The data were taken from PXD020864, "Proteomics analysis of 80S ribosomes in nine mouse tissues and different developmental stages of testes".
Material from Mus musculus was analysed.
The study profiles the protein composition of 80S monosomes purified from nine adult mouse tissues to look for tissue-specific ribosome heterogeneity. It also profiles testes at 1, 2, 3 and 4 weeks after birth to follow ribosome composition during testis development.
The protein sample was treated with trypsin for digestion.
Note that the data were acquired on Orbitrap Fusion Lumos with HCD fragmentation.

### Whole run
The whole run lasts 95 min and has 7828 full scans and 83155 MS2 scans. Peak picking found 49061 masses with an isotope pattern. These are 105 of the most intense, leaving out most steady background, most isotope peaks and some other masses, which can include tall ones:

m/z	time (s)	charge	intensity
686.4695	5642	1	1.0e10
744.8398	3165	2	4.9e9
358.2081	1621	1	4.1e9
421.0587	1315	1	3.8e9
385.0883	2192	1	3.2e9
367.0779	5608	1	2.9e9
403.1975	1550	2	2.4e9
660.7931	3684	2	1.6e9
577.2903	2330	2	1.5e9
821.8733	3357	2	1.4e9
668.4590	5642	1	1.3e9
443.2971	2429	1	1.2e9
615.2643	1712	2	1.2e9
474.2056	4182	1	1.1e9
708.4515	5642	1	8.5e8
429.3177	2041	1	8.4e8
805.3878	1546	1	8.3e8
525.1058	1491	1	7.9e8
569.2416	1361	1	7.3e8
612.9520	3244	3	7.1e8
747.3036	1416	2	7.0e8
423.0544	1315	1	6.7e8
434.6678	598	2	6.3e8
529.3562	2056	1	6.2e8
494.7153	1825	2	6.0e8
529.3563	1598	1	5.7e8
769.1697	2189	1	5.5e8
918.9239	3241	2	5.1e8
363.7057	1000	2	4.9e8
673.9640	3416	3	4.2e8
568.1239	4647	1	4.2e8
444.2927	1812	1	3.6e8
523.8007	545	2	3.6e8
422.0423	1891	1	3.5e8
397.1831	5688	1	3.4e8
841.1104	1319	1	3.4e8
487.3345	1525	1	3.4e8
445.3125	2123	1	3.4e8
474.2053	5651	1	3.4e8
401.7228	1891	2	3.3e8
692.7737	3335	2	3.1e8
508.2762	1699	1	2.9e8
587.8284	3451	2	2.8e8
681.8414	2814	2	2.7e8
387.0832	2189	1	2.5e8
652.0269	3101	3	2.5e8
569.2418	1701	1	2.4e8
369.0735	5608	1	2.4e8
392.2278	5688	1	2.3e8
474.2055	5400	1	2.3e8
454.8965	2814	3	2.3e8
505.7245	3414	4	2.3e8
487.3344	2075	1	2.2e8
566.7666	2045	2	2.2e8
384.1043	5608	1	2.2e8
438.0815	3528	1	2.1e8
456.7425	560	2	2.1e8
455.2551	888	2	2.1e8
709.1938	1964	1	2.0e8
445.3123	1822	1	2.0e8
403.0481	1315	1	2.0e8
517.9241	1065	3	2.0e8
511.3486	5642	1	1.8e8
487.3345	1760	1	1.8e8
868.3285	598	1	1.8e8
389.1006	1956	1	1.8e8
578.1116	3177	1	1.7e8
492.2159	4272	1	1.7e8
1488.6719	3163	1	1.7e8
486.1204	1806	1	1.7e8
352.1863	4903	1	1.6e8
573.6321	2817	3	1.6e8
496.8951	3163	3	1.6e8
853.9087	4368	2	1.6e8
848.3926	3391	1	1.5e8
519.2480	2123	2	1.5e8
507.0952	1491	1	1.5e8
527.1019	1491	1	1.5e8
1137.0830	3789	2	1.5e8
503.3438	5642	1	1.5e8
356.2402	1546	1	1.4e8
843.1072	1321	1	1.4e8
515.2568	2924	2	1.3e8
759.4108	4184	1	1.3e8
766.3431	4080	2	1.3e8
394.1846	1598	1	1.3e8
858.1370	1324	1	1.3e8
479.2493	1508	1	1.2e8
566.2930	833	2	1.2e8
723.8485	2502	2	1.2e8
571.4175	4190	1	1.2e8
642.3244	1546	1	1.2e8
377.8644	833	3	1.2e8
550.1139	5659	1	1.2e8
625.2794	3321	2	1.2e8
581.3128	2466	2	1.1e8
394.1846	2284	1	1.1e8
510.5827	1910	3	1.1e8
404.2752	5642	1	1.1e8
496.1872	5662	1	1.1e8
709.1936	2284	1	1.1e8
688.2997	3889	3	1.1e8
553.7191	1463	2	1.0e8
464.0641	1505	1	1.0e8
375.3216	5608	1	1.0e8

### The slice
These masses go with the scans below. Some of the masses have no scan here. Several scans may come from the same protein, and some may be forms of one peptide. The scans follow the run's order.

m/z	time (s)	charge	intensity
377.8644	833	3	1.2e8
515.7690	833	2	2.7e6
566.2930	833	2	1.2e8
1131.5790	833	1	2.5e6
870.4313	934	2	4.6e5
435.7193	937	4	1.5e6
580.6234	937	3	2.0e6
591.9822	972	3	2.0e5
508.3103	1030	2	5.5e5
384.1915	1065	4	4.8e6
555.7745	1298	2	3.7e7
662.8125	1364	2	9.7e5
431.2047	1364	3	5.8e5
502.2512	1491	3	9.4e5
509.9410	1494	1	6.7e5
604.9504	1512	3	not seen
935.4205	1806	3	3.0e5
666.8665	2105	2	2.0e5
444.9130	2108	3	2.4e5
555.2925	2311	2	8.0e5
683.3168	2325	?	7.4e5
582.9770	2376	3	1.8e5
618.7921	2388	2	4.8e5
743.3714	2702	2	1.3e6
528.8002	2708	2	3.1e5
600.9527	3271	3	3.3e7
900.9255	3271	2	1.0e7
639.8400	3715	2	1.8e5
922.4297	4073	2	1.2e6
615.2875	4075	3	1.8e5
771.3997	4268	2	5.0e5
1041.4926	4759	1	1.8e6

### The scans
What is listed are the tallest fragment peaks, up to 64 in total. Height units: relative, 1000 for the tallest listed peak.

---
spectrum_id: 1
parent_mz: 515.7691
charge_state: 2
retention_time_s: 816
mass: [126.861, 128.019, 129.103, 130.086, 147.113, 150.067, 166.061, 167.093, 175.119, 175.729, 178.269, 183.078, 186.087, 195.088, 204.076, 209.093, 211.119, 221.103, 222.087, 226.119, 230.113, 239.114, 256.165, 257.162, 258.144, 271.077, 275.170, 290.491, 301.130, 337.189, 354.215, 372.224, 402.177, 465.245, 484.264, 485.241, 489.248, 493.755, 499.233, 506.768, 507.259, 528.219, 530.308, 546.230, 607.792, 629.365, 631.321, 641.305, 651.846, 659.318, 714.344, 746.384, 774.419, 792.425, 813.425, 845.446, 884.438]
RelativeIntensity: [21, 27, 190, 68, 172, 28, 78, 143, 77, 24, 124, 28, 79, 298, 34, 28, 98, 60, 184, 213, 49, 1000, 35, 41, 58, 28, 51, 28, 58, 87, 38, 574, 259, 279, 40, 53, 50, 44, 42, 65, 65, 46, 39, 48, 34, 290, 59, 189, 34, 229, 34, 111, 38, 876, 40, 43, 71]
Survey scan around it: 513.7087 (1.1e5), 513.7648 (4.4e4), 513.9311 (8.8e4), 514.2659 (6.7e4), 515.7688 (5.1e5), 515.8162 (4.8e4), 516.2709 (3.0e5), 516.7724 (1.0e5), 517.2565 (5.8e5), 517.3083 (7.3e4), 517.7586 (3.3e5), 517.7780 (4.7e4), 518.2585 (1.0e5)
Leading candidate: THYGSLPQK - 0.99
Source protein: Isoform 4 of Myelin basic protein (Mbp, P04370-4) (or a close relative)
Matched peaks:
129.103,y1-H2O
130.086,y1-NH3
147.113,y1
211.119,a2
221.103,b2-H2O
226.119,int(PQ)
239.114,b2
257.162,y2-H2O
258.144,y2-NH3
275.170,y2
301.130,int(HY)
354.215,y3-H2O
372.224,y3
402.177,b3
465.245,y8(2+)
506.768,parent-H2O(2+)
507.259,parent-NH3(2+)
528.219,b5-H2O
546.230,b5
629.365,y6
631.321,a6
641.305,b6-H2O
659.318,b6
774.419,y7-H2O
792.425,y7

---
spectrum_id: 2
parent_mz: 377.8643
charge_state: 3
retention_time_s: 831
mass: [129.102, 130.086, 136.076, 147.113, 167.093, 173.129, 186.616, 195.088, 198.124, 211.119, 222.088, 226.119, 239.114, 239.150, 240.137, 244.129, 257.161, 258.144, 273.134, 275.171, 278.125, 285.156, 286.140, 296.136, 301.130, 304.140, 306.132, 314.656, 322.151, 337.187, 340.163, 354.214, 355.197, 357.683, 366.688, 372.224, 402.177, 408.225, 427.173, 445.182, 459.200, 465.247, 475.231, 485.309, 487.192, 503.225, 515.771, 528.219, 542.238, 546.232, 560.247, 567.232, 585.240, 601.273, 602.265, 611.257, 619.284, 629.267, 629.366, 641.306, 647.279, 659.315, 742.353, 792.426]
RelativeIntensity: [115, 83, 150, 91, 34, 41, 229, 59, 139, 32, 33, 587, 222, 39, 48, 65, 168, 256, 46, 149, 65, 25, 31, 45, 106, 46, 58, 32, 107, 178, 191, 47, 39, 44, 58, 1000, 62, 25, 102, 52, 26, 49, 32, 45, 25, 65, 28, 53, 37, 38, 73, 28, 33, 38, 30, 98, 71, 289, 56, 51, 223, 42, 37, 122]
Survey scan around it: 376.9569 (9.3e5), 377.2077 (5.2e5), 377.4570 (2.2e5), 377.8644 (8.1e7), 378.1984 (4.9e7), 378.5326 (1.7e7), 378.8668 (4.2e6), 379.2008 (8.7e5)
Relative to scan 1, the neutral mass is about 101.05 Da heavier. The two peak together, so the shorter may have broken off the longer in the ion source. Shared peaks include scan 1's y1, y2, y3, y6, y7 and y8(2+). Moved by the same mass: scan 1's b2 to 340.163 (b3 here), b3 to 503.225 (b4 here), b5 to 647.279 (b6 here).
Leading candidate: TTHYGSLPQK - 0.99
Source protein: Isoform 4 of Myelin basic protein (Mbp, P04370-4) (or a close relative)
Matched peaks:
129.102,y1-H2O
130.086,y1-NH3
136.076,immonium Y
147.113,y1
186.616,y3(2+)
198.124,int(PQ-CO)
211.119,int(TH-CO)
226.119,int(PQ)
239.114,int(TH)
257.161,y2-H2O
258.144,y2-NH3
273.134,int(HY-CO)
275.171,y2
301.130,int(HY)
322.151,b3-H2O
340.163,b3
354.214,y3-H2O
355.197,y3-NH3
372.224,y3
402.177,int(THY)
445.182,int(HYGS)
459.200,int(THYG)
465.247,y8(2+)
475.231,a4
485.309,y4
503.225,b4
515.771,y9(2+)
542.238,b5-H2O
560.247,b5
619.284,a6
629.267,b6-H2O
629.366,y6
647.279,b6
742.353,b7-H2O
792.426,y7

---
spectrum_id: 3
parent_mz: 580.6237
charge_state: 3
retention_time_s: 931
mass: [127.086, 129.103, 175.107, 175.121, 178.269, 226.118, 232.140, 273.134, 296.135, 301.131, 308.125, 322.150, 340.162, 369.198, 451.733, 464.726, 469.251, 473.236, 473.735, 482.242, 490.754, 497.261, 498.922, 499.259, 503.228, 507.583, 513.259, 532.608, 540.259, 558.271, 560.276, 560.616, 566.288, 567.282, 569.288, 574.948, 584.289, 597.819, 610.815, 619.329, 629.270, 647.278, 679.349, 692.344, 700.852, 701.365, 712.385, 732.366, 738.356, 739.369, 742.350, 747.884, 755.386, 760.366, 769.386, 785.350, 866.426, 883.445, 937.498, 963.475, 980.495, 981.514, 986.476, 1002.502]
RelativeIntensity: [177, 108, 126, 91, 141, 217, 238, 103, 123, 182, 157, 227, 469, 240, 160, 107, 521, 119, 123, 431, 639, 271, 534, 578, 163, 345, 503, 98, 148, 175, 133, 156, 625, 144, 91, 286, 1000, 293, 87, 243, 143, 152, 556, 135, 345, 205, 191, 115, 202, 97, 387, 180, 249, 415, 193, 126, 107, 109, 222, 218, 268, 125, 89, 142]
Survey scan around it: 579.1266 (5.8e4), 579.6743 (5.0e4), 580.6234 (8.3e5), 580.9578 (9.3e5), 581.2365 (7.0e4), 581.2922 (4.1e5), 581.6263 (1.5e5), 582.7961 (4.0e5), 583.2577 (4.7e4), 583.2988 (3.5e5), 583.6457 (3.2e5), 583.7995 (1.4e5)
Relative to scan 2, the neutral mass is about 608.28 Da heavier. The peaks in common include that scan's b3, b4 and b6. Moved by the same mass, divided by the ion's charge: scan 2's y1 to 755.386 (y6 here), y2 to 883.445 (y7 here), y3 to 980.495 (y8 here), y3(2+) to 490.754 (y8(2+) here), y8(2+) to 769.386 (y13(2+) here).
Leading candidate: TTHYGSLPQK[+43.0058]SQHGR - 0.90
Source protein: Isoform 4 of Myelin basic protein (Mbp, P04370-4) (or a close relative)
Matched peaks:
175.107,a2
175.121,y1
226.118,int(PQ)
232.140,y2
273.134,int(HY-CO)
301.131,int(HY)
308.125,int(YGS)
322.150,b3-H2O
340.162,b3
369.198,y3
482.242,y8-NH3(2+)
490.754,y8(2+)
497.261,y4
503.228,b4
513.259,y13(3+)
566.288,y5-H2O
574.948,parent-NH3(3+)
584.289,y5
610.815,y11-NH3(2+)
619.329,y11(2+)
629.270,b6-H2O
647.278,b6
692.344,y12-NH3(2+)
700.852,y12(2+)
732.366,a7
738.356,y6-NH3
742.350,b7-H2O
755.386,y6
760.366,b7
769.386,y13(2+)
866.426,y7-NH3
883.445,y7
963.475,y8-NH3
980.495,y8

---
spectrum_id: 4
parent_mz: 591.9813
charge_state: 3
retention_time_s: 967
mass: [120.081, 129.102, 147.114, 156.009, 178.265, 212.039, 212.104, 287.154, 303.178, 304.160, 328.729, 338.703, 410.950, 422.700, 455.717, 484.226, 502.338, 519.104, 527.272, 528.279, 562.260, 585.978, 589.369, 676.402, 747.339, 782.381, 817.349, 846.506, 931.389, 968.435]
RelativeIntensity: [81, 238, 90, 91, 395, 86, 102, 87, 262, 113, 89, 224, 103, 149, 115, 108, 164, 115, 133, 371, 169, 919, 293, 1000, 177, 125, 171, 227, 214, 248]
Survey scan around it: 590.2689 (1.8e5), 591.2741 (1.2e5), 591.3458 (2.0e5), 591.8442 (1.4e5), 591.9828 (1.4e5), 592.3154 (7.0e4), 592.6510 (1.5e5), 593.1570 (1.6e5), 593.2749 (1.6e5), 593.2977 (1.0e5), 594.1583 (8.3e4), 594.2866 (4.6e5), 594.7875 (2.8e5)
Leading candidate: QAEKVQDEGISSGGKLK - 0.90
Source protein: Reticulon-3 (Rtn3, Q9ES97)
Matched peaks:
129.102,y1-H2O
147.114,y1
338.703,y7(2+)
455.717,b8-H2O(2+)
484.226,b9-H2O(2+)
502.338,y5
585.978,parent-H2O(3+)
589.369,y6
676.402,y7
782.381,b7-NH3
846.506,y9
968.435,b9-NH3

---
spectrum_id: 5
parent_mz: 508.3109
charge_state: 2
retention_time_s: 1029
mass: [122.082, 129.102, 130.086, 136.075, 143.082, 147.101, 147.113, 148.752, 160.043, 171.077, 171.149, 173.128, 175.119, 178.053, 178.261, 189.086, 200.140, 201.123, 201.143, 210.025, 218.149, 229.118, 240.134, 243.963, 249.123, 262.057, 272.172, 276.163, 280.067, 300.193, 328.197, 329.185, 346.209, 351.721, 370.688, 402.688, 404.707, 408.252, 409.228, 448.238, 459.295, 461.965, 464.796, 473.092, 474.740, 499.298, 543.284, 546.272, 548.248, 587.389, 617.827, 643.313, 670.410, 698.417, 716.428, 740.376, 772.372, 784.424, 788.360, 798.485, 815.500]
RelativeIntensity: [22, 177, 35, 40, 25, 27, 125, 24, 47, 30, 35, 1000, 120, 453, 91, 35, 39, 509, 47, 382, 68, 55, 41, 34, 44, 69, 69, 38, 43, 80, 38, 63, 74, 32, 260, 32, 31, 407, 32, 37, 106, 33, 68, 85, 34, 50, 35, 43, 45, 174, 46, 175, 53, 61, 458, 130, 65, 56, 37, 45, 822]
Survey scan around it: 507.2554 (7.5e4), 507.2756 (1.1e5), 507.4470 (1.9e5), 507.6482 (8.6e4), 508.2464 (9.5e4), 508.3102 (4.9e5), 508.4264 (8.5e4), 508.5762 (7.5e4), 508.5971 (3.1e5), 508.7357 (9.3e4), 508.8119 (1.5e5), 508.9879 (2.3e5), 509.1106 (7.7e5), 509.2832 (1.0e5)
Leading candidate: SIVEKIQAK - 0.99
Source protein: Reticulon-3 (Rtn3, Q9ES97)
Matched peaks:
129.102,y1-H2O
130.086,y1-NH3
147.113,y1
173.128,a2
200.140,y2-H2O
201.123,b2
218.149,y2
229.118,int(VE)
300.193,b3
328.197,y3-H2O
329.185,y3-NH3
346.209,y3
408.252,y7(2+)
459.295,y4
464.796,y8(2+)
499.298,parent-H2O(2+)
587.389,y5
670.410,b6
698.417,y6-H2O
716.428,y6
798.485,b7
815.500,y7

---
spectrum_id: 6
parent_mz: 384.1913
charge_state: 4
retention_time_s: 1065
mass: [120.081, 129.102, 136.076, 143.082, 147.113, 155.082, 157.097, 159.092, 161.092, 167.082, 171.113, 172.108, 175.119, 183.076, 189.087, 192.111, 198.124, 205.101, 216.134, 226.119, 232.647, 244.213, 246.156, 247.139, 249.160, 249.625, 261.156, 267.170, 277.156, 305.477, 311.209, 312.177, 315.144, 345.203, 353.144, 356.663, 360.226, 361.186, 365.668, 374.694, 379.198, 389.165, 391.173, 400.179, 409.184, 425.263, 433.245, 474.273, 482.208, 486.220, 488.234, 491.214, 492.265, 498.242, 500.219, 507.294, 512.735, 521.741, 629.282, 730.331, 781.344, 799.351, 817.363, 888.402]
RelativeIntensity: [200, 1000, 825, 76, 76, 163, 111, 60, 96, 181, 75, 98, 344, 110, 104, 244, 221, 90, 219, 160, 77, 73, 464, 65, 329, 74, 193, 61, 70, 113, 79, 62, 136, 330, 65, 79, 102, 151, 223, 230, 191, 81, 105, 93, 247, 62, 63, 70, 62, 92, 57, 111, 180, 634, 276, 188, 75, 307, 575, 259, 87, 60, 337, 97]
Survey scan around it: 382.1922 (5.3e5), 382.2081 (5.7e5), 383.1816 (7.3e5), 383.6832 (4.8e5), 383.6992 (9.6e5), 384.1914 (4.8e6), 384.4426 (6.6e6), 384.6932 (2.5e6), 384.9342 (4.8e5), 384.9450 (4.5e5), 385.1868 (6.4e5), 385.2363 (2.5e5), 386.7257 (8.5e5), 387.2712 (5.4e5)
Leading candidate: SKYLAT[-18.0106]ASTMDHAR - 0.85
Source protein: Isoform 4 of Myelin basic protein (Mbp, P04370-4) (or a close relative)
Matched peaks:
136.076,immonium Y
155.082,int(AT[-18.0106])
161.092,int(ST-CO)
175.119,y1
189.087,int(ST)
192.111,y3(2+)
198.124,b2-H2O
216.134,b2
226.119,int(AT[-18.0106]A)
246.156,y2
249.160,int(YL-CO)
249.625,y4(2+)
277.156,int(YL)
315.144,y5(2+)
356.663,y6-H2O(2+)
361.186,b3-H2O
365.668,y6(2+)
379.198,b3
400.179,y7-H2O(2+)
409.184,y7(2+)
474.273,b4-H2O
486.220,y9(2+)
498.242,y4
512.735,y10-H2O(2+)
521.741,y10(2+)
629.282,y5
730.331,y6
799.351,y7-H2O
817.363,y7
888.402,y8

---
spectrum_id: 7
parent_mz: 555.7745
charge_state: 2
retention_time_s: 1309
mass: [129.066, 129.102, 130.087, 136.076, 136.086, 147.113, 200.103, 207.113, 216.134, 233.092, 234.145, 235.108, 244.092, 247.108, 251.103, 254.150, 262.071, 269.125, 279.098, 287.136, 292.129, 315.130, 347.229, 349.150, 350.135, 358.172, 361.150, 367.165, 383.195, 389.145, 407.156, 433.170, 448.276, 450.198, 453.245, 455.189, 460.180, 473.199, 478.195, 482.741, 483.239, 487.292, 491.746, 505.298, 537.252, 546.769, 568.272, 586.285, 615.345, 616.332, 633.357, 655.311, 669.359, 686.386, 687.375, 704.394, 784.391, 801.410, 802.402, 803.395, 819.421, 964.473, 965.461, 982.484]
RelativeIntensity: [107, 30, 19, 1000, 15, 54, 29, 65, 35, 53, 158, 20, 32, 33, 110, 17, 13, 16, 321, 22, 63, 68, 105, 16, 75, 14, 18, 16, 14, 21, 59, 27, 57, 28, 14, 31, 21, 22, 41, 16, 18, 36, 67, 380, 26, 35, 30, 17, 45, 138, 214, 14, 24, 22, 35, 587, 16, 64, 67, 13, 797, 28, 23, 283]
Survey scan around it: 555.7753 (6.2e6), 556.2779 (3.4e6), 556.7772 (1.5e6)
Leading candidate: GAYDAQGTLSK - 0.99
Source protein: Isoform 4 of Myelin basic protein (Mbp, P04370-4) (or a close relative)
Matched peaks:
129.066,b2
129.102,y1-H2O
130.087,y1-NH3
136.076,immonium Y
147.113,y1
200.103,int(AQ)
207.113,int(AY-CO)
216.134,y2-H2O
234.145,y2
235.108,int(AY)
251.103,int(YD-CO)
269.125,int(QGT-H2O)
279.098,int(YD)
287.136,int(QGT)
292.129,b3
315.130,int(DAQ)
347.229,y3
350.135,int(AYD)
358.172,int(AQGT)
389.145,b4-H2O
407.156,b4
448.276,y4
450.198,a5
460.180,b5-H2O
478.195,b5
482.741,y9-H2O(2+)
483.239,y9-H2O(2+)+i
487.292,y5-H2O
491.746,y9(2+)
505.298,y5
546.769,parent-H2O(2+)
615.345,y6-H2O
616.332,y6-NH3
633.357,y6
686.386,y7-H2O
704.394,y7
801.410,y8-H2O
802.402,y8-NH3
819.421,y8
964.473,y9-H2O
965.461,y9-NH3
982.484,y9

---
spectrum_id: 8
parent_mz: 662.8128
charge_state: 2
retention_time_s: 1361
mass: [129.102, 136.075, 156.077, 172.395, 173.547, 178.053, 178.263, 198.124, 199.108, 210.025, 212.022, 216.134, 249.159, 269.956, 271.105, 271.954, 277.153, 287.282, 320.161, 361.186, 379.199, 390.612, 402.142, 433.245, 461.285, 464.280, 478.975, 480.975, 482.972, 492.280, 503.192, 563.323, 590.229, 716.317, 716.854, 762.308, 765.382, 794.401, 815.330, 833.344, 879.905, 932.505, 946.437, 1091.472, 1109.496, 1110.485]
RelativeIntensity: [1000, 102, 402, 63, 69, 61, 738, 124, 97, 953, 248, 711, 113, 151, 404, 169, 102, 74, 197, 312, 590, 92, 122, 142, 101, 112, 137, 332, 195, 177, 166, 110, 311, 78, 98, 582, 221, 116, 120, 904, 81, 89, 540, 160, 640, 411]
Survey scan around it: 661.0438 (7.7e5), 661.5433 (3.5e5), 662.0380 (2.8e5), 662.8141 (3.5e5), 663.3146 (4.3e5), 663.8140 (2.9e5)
Leading candidate: SKYLATASTMDH - 0.99
Source protein: Isoform 4 of Myelin basic protein (Mbp, P04370-4) (or a close relative)
Matched peaks:
136.075,immonium Y
156.077,y1
198.124,b2-H2O
199.108,b2-NH3
216.134,b2
249.159,int(YL-CO)
271.105,y2
277.153,int(YL)
361.186,b3-H2O
379.199,b3
402.142,y3
492.280,b4
503.192,y4
563.323,b5
590.229,y5
762.308,y7
815.330,y8-H2O
833.344,y8
946.437,y9
1091.472,y10-H2O
1109.496,y10

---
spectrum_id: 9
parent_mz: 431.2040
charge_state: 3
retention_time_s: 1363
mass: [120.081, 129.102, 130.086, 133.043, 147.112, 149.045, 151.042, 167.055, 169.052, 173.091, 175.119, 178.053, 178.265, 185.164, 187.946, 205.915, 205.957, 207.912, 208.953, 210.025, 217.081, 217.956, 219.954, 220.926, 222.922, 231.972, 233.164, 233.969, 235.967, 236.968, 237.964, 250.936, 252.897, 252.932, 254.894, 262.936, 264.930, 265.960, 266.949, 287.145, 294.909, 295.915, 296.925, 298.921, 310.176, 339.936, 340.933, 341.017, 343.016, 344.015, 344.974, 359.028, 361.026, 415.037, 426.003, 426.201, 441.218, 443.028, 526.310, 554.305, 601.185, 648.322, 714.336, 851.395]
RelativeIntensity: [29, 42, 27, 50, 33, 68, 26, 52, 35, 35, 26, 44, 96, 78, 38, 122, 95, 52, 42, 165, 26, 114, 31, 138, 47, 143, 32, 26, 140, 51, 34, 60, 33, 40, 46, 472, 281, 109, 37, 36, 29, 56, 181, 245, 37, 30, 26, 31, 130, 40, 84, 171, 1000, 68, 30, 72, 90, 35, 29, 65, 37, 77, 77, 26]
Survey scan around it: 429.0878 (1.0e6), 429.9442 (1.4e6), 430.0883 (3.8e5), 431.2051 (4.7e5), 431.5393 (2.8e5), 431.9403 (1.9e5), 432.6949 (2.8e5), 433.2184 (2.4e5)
Leading candidate: [+43.0058]-SRPGLC[+57.0215]HMYK - 0.30
Source protein: Isoform 4 of Myelin basic protein (Mbp, P04370-4), if the peptide is right
Matched peaks:
129.102,y1-H2O
130.086,y1-NH3
133.043,immonium C(cam)
147.112,y1
287.145,b2
310.176,y2
426.201,b7(2+)
441.218,b4
526.310,a5
554.305,b5
714.336,b6
851.395,b7

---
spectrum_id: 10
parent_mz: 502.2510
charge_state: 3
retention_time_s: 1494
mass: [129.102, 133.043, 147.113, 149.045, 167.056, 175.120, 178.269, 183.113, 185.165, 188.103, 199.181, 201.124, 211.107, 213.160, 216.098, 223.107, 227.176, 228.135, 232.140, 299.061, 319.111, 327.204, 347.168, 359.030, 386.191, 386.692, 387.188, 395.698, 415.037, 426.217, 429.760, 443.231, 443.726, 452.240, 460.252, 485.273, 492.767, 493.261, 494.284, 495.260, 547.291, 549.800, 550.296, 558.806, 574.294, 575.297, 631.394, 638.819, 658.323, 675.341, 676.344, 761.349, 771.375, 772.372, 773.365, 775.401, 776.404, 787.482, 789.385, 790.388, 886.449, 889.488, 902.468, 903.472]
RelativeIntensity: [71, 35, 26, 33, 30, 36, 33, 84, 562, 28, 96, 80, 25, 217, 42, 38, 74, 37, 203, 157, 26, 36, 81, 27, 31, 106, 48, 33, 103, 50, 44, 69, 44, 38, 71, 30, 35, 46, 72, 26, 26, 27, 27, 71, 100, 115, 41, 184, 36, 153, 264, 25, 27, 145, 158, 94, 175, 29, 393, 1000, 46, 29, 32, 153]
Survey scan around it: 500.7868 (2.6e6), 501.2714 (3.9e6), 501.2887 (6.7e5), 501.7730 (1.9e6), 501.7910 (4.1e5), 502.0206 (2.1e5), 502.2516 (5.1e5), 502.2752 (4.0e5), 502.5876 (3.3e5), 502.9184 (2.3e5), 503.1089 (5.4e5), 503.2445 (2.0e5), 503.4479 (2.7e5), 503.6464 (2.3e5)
Leading candidate: EVC[+57.0215]EEAGVKGTLGR - 0.90
Source protein: Small ribosomal subunit protein eS10 (Gm49804, A0A3B2W864)
Matched peaks:
133.043,immonium C(cam)
175.120,y1
201.124,a2
211.107,b2-H2O
232.140,y2
426.217,y12(3+)
429.760,y9(2+)
485.273,y10-H2O(2+)
494.284,y10(2+)
549.800,y11-H2O(2+)
550.296,y11-NH3(2+)
558.806,y11(2+)
631.394,y6
638.819,y12(2+)
787.482,y8

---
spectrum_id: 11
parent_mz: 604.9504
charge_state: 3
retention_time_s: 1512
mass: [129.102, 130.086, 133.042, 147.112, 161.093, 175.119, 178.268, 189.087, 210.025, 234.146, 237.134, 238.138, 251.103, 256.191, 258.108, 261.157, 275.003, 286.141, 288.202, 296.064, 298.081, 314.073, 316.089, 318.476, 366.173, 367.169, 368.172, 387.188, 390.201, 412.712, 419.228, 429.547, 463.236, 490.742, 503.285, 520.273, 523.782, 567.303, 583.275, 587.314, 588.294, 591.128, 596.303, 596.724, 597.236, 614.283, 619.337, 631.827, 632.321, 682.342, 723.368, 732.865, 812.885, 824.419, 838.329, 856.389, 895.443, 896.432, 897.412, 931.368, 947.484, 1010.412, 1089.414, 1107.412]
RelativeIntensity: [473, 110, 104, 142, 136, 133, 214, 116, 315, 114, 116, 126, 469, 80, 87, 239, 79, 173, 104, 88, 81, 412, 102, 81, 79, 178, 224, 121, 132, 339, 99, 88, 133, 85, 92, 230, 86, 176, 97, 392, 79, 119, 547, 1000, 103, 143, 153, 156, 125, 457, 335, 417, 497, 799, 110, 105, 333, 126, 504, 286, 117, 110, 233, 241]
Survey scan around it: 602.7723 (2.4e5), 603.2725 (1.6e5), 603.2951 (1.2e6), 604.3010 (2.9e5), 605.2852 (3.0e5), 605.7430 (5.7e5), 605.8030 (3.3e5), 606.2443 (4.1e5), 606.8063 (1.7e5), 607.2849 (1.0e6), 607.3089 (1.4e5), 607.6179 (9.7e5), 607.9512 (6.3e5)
Leading candidate: TSC[+57.0215]TTESTGLDRSELR - 0.99
Source protein: Reticulon-3 (Rtn3, Q9ES97)
Matched peaks:
133.042,immonium C(cam)
161.093,a2
175.119,y1
189.087,b2
288.202,y2
523.782,y9(2+)
567.303,y10(2+)
631.827,y11(2+)
682.342,y12(2+)
732.865,y13(2+)
812.885,y14(2+)
856.389,y15(2+)

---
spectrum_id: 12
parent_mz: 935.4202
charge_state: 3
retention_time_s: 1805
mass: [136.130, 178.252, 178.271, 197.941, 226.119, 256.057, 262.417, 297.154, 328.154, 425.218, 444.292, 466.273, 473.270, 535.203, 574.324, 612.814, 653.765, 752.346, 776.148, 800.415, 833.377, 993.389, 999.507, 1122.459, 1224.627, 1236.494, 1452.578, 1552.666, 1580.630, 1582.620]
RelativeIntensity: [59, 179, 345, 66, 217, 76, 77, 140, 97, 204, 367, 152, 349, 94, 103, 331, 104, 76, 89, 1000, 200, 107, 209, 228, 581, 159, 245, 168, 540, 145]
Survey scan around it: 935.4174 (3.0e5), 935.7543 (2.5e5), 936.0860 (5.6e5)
Leading candidate: ETVRSEMC[+57.0215]ENSEQPQAQPETPTQK - 0.90
Source protein: Reticulon-3 (Rtn3, Q9ES97)
Matched peaks:
226.119,int(QP)
297.154,int(PQA)
425.218,int(QPQA)
473.270,y4
574.324,y5
612.814,y11(2+)
653.765,b11-NH3(2+)
800.415,y7
833.377,b7
999.507,y9
1122.459,b9
1224.627,y11
1236.494,b10
1452.578,b12
1580.630,b13

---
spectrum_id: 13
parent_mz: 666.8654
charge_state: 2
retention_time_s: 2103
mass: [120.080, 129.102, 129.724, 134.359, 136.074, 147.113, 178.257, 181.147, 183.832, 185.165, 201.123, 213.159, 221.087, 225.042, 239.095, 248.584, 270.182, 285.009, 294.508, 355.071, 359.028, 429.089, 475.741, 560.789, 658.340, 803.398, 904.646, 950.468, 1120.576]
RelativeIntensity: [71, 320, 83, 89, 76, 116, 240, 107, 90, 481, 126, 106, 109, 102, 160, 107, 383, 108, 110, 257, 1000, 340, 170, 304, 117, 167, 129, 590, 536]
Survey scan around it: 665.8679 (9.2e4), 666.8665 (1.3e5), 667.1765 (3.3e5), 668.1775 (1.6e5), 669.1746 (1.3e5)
Leading candidate: LVGIFENQERK - 0.99
Source protein: Small ribosomal subunit protein eS10 (Gm49804, A0A3B2W864)
Matched peaks:
120.080,immonium F
129.102,y1-H2O
147.113,y1
185.165,a2
213.159,b2
270.182,b3
475.741,y7(2+)
560.789,y9(2+)
803.398,y6
950.468,y7
1120.576,y9

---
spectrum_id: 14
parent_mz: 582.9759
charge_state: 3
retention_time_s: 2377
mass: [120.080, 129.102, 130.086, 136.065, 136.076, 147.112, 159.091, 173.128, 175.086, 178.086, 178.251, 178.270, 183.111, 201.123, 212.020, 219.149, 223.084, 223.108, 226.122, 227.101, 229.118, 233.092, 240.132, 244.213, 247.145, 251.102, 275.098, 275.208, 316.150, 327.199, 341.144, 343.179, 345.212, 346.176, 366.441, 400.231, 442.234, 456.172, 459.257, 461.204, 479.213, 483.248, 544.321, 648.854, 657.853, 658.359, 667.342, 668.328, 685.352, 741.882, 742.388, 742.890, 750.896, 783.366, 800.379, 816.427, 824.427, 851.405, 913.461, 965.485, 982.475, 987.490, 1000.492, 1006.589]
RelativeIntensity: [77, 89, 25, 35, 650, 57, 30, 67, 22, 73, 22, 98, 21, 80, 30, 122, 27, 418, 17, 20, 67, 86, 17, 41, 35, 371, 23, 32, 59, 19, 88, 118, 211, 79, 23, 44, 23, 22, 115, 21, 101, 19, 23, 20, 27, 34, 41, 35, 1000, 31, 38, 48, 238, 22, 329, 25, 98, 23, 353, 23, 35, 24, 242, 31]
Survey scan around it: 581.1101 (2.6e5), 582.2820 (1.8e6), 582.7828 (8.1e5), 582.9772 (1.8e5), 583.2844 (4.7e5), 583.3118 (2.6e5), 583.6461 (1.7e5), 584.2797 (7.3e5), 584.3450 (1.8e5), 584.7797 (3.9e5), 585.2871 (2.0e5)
Leading candidate: VFWGNHSLETSTIKK - 0.90
Source protein: RasGAP-activating-like protein 1 (Rasal1, Q9Z268)
Matched peaks:
120.080,immonium F
129.102,y1-H2O
130.086,y1-NH3
147.112,y1
159.091,immonium W
219.149,a2
247.145,b2
275.208,y2
648.854,y12-H2O(2+)
657.853,y12(2+)
658.359,y12(2+)+i
741.882,y13-H2O(2+)
742.388,y13-NH3(2+)
742.890,y13-NH3(2+)+i
750.896,y13(2+)
824.427,y14(2+)
1006.589,y9
Probably co-isolated: YSLDPENPTK (2+), giving b2 251.102, y3 345.212, y4 459.257, b4 479.213, y6 685.352, y7 800.379, y8 913.461, y9 1000.492

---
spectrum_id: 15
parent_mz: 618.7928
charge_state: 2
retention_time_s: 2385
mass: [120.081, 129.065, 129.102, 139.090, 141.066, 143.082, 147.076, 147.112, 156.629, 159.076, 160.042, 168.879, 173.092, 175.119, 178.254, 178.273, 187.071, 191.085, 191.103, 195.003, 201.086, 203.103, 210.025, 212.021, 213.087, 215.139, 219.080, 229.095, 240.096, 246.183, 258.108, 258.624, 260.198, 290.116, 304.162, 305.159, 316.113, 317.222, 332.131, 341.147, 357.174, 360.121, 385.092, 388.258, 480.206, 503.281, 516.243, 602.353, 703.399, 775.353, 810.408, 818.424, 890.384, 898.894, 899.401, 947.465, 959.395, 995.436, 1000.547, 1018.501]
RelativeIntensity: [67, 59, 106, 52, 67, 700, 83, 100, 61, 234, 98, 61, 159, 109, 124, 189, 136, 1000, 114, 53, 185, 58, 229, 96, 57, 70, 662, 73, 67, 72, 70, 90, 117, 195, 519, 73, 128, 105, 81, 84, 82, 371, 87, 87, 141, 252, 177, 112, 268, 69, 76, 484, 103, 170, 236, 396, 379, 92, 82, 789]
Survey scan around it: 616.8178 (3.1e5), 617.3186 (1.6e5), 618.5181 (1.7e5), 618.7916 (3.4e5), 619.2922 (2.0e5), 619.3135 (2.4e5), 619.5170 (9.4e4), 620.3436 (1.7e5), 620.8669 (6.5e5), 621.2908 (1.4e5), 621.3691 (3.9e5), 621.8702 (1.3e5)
Leading candidate: SMAEDTVDAAVK - 0.99
Source protein: Glycerol-3-phosphate dehydrogenase, mitochondrial (Gpd2, Q64521)
Matched peaks:
129.102,y1-H2O
143.082,int(AA)
147.112,y1
159.076,int(DA-CO)
173.092,int(AE-CO)
187.071,int(DA)
191.085,a2
201.086,int(AE)
219.080,b2
246.183,y2
258.108,int(DAA)
290.116,b3
316.113,int(AED)
317.222,y3
357.174,int(VDAA)
388.258,y4
503.281,y5
602.353,y6
703.399,y7
818.424,y8
947.465,y9
1018.501,y10

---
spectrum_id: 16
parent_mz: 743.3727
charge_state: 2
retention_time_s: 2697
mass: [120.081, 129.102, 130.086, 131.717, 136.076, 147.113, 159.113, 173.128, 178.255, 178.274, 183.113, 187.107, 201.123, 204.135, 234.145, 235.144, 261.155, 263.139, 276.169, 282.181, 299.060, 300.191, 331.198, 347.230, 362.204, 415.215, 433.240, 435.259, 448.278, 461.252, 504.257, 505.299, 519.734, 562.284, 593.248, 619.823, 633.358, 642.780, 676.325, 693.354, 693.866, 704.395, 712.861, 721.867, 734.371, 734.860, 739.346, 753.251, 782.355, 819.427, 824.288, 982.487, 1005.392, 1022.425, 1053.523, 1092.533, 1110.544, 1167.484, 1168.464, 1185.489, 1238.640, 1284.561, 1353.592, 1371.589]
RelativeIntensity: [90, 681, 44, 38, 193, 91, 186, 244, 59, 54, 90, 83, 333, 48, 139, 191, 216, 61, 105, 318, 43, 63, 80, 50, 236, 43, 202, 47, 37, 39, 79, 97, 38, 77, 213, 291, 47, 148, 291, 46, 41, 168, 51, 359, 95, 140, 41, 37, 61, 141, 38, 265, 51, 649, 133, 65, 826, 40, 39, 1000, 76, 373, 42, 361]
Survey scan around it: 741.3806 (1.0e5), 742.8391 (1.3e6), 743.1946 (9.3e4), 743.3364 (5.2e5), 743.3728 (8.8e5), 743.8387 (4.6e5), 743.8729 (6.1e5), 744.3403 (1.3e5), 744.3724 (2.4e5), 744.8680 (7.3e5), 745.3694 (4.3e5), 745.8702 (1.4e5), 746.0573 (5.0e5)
Relative to scan 7, this peptide measures about 375.20 Da heavier. The peaks in common include scan 7's y2, y3, y4, y5, y6, y7, y8 and y9. Moved by the same mass: that scan's b2 to 504.257 (b5 here), b4 to 782.355 (b7 here).
Leading candidate: [+43.0058]-GFKGAYDAQGTLSK - 0.85
Source protein: Isoform 4 of Myelin basic protein (Mbp, P04370-4) (or a close relative)
Matched peaks:
120.081,immonium F
129.102,y1-H2O
130.086,y1-NH3
136.076,immonium Y
147.113,y1
234.145,y2
347.230,y3
448.278,y4
504.257,b5
505.299,y5
519.734,b10(2+)
619.823,y12(2+)
633.358,y6
693.354,y13(2+)
704.395,y7
734.371,parent-H2O(2+)
734.860,parent-NH3(2+)
782.355,b7
819.427,y8
982.487,y9
1053.523,y10
1092.533,y11-H2O
1110.544,y11
1238.640,y12

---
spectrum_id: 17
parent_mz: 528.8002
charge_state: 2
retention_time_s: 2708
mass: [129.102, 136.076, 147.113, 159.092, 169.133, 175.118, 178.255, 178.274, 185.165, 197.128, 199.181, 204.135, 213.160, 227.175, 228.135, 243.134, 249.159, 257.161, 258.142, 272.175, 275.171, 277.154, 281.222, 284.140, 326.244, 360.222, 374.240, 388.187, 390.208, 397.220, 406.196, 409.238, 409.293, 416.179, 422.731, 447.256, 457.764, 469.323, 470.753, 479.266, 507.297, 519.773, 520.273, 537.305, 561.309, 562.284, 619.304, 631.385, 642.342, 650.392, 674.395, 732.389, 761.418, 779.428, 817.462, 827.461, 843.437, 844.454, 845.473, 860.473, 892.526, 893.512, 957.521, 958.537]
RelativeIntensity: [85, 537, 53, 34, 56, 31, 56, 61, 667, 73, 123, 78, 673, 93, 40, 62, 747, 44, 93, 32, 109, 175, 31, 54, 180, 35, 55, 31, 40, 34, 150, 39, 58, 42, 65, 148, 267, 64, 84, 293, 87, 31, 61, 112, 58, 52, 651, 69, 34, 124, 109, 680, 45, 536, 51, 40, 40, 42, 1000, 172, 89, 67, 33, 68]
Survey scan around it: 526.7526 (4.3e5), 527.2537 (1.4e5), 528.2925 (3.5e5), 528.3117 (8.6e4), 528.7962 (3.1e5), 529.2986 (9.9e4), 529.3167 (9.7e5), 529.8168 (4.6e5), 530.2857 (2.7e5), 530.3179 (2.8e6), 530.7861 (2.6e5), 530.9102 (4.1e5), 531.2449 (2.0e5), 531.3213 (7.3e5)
Leading candidate: VPWLK[+43.0058]QSR - 0.40
Source protein: Isoform 4 of Myelin basic protein (Mbp, P04370-4), if the peptide is right
Matched peaks:
159.092,immonium W
169.133,a2
175.118,y1
197.128,b2
390.208,y3
470.753,y7-NH3(2+)
479.266,y7(2+)
561.309,y4
674.395,y5
860.473,y6
957.521,y7

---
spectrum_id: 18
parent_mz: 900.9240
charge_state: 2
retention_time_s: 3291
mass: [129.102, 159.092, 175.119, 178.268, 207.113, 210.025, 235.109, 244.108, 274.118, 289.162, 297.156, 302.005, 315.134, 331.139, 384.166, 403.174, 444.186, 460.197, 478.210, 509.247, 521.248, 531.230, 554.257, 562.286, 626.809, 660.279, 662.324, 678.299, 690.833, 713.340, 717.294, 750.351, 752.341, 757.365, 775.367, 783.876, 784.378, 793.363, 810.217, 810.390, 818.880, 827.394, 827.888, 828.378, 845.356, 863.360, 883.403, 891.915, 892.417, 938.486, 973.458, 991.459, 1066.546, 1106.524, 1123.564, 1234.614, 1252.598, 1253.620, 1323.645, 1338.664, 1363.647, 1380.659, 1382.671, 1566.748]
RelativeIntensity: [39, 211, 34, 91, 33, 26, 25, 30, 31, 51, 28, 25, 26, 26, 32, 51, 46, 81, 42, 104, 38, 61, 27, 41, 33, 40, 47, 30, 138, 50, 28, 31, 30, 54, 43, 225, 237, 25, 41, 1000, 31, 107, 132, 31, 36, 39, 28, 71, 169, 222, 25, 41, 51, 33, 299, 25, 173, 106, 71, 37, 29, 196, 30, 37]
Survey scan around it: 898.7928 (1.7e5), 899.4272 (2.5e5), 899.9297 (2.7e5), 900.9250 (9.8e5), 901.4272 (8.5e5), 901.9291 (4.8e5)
Leading candidate: FSWGAEGQKPGFGYGGR - 0.99
Source protein: Isoform 4 of Myelin basic protein (Mbp, P04370-4) (or a close relative)
Matched peaks:
159.092,immonium W
175.119,y1
207.113,a2
235.109,b2
244.108,int(WG)
274.118,int(SW)
289.162,y3
331.139,int(SWG)
403.174,b3-H2O
444.186,int(WGAE)
460.197,b4-H2O
478.210,b4
509.247,y5
531.230,b5-H2O
562.286,y11(2+)
626.809,y12(2+)
660.279,b6-H2O
662.324,y13(2+)
678.299,b6
690.833,y14(2+)
713.340,y7
717.294,b7-H2O
775.367,y15-NH3(2+)
783.876,y15(2+)
784.378,y15(2+)+i
793.363,y8-NH3
810.390,y8
818.880,y16-NH3(2+)
827.394,y16(2+)
845.356,b8-H2O
863.360,b8
891.915,parent-H2O(2+)
892.417,parent-NH3(2+)
938.486,y9
973.458,b9-H2O
991.459,b9
1066.546,y10
1106.524,y11-NH3
1123.564,y11
1234.614,y12-H2O
1252.598,y12
1323.645,y13
1363.647,y14-NH3
1380.659,y14
1566.748,y15

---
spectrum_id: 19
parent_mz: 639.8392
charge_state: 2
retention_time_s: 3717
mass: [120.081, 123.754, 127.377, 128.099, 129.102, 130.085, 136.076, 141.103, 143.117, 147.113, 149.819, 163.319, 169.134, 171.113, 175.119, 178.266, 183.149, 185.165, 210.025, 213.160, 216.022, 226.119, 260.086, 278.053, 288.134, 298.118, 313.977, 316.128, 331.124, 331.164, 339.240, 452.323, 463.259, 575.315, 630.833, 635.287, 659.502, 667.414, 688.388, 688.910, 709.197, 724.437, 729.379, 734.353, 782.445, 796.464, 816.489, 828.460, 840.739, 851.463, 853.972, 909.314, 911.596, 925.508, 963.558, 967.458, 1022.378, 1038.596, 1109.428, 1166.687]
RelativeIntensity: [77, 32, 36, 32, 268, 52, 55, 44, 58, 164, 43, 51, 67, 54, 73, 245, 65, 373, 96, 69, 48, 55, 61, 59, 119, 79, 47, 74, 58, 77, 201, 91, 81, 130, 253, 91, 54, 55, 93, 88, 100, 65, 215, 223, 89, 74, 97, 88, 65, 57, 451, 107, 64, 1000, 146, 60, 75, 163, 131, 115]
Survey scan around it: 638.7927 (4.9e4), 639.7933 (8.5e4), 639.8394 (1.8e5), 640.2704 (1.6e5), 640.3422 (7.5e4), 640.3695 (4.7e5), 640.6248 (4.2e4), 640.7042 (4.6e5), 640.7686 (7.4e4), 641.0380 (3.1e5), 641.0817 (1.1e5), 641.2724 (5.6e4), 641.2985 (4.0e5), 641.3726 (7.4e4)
Leading candidate: EWFKIEDAIK - 0.99
Source protein: Small ribosomal subunit protein eS10 (Gm49804, A0A3B2W864) (or a close relative)
Matched peaks:
120.081,immonium F
129.102,y1-H2O
130.085,y1-NH3
147.113,y1
288.134,a2
298.118,b2-H2O
316.128,b2
575.315,y5
630.833,parent-H2O(2+)
688.388,y6
816.489,y7
963.558,y8
Probably co-isolated: VLDSGAPIKIPVGPETLGR (3+), giving y1 175.119, b2 213.160, y8 828.460, y9 925.508, y10 1038.596, y11 1166.687

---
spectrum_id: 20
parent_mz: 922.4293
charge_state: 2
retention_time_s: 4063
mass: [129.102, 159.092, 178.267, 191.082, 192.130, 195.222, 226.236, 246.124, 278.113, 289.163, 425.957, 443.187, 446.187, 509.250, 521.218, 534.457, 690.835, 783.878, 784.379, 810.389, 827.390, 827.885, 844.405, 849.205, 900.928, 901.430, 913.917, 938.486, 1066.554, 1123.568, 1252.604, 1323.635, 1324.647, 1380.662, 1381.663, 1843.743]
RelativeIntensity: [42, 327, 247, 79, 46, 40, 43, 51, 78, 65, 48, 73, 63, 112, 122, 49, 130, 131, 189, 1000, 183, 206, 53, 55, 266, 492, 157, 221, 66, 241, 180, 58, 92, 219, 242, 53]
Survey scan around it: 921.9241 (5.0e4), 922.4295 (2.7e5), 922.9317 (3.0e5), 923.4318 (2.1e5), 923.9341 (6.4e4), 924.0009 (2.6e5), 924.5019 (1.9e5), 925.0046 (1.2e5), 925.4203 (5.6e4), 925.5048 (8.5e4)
Against scan 18, this peptide measures about 43.01 Da heavier. Recurring here: scan 18's y10, y11, y12, y13, y14, y14(2+), y15(2+) and y16(2+). Moved by the same mass: that scan's b2 to 278.113, b4 to 521.218.
Leading candidate: [+43.0058]-FSWGAEGQKPGFGYGGR - 0.85
Source protein: Isoform 4 of Myelin basic protein (Mbp, P04370-4) (or a close relative)
Matched peaks:
159.092,immonium W
191.082,b1
278.113,b2
289.163,y3
446.187,b3-H2O
509.250,y5
521.218,b4
690.835,y14(2+)
783.878,y15(2+)
784.379,y15(2+)+i
810.389,y8
827.390,y16(2+)
827.885,y16(2+)+i
913.917,parent-NH3(2+)
938.486,y9
1066.554,y10
1123.568,y11
1252.604,y12
1323.635,y13
1324.647,y13+i
1380.662,y14
1381.663,y14+i

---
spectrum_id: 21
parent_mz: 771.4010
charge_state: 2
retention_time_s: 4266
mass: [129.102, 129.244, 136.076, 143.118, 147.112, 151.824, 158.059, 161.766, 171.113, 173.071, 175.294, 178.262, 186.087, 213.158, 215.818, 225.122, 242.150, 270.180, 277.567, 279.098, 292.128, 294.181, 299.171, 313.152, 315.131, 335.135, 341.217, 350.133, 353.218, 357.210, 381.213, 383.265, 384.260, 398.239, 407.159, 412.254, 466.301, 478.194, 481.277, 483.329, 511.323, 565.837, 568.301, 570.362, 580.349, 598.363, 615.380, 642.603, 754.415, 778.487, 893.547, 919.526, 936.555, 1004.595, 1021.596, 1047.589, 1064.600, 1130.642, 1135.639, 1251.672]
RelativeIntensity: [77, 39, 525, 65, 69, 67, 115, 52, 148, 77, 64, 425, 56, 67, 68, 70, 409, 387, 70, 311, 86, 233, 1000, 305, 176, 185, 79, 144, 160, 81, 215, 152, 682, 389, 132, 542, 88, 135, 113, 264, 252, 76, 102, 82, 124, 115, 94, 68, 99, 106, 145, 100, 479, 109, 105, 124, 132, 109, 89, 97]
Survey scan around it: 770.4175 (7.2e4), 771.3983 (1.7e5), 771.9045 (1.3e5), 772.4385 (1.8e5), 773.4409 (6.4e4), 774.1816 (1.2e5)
Against scan 7, this peptide measures about 431.25 Da heavier. Recurring here: that scan's b3, b4, b5 and y1. Shifted by that mass: that scan's y3 to 778.487 (y6 here), y5 to 936.555 (y8 here), y6 to 1064.600 (y9 here), y7 to 1135.639 (y10 here).
Leading candidate: GAYDAQGTLSK[+43.0058]IFK - 0.90
Source protein: Isoform 4 of Myelin basic protein (Mbp, P04370-4) (or a close relative)
Matched peaks:
129.102,y1-H2O
136.076,immonium Y
147.112,y1
292.128,b3
294.181,y2
315.131,int(DAQ)
350.133,int(AYD)
407.159,b4
478.194,b5
778.487,y6
919.526,y8-NH3
936.555,y8
1047.589,y9-NH3
1064.600,y9
1135.639,y10

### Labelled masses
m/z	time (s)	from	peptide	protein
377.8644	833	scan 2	TTHYGSLPQK	Mbp (or a close relative)
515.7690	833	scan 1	THYGSLPQK	Mbp (or a close relative)
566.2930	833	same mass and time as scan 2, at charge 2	TTHYGSLPQK	Mbp (or a close relative)
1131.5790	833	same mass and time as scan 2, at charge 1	TTHYGSLPQK	Mbp (or a close relative)
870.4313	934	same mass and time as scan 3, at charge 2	TTHYGSLPQK[+43.0058]SQHGR	Mbp (or a close relative)
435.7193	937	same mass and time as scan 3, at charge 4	TTHYGSLPQK[+43.0058]SQHGR	Mbp (or a close relative)
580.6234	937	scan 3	TTHYGSLPQK[+43.0058]SQHGR	Mbp (or a close relative)
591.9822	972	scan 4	QAEKVQDEGISSGGKLK	Rtn3
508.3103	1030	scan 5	SIVEKIQAK	Rtn3
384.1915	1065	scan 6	SKYLAT[-18.0106]ASTMDHAR	Mbp (or a close relative)
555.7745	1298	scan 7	GAYDAQGTLSK	Mbp (or a close relative)
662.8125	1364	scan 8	SKYLATASTMDH	Mbp (or a close relative)
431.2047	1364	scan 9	[+43.0058]-SRPGLC[+57.0215]HMYK (only a guess)	Mbp, if the peptide is right
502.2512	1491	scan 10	EVC[+57.0215]EEAGVKGTLGR	Small ribosomal subunit protein eS10 (A0A3B2W864)
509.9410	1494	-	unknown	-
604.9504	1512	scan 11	TSC[+57.0215]TTESTGLDRSELR	Rtn3
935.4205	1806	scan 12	ETVRSEMC[+57.0215]ENSEQPQAQPETPTQK	Rtn3
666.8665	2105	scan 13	LVGIFENQERK	Small ribosomal subunit protein eS10 (A0A3B2W864)
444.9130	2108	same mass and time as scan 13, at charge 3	LVGIFENQERK	Small ribosomal subunit protein eS10 (A0A3B2W864)
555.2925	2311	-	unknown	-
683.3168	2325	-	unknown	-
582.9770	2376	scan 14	VFWGNHSLETSTIKK	Rasal1
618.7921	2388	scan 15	SMAEDTVDAAVK	Gpd2
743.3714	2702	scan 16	[+43.0058]-GFKGAYDAQGTLSK	Mbp (or a close relative)
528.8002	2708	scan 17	VPWLK[+43.0058]QSR (only a guess)	Mbp, if the peptide is right
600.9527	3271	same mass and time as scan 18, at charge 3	FSWGAEGQKPGFGYGGR	Mbp (or a close relative)
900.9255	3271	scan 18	FSWGAEGQKPGFGYGGR	Mbp (or a close relative)
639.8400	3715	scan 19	EWFKIEDAIK	Small ribosomal subunit protein eS10 (A0A3B2W864) (or a close relative)
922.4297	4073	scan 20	[+43.0058]-FSWGAEGQKPGFGYGGR	Mbp (or a close relative)
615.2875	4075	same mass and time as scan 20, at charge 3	[+43.0058]-FSWGAEGQKPGFGYGGR	Mbp (or a close relative)
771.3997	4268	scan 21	GAYDAQGTLSK[+43.0058]IFK	Mbp (or a close relative)
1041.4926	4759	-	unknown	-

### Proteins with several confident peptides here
- Scans 1, 2, 3, 6, 7, 8, 16, 18, 20 and 21: 9 peptides of Isoform 4 of Myelin basic protein (Mbp, P04370-4). These scans cover residues 11-24, 89-103, 138-154 and 164-180 of its 195 residues. Each could also come from a close relative. Scans 9 and 17 may belong here too.
- Scans 4, 5, 11 and 12: 4 peptides of Reticulon-3 (Rtn3, Q9ES97). These scans cover residues 342-357, 505-528, 693-709 and 946-954 of its 964 residues.
- Scans 10, 13 and 19: 3 peptides of Small ribosomal subunit protein eS10 (Gm49804, A0A3B2W864). These scans cover residues 185-209 and 237-246 of its 287 residues. 1 of the peptides could also come from a close relative.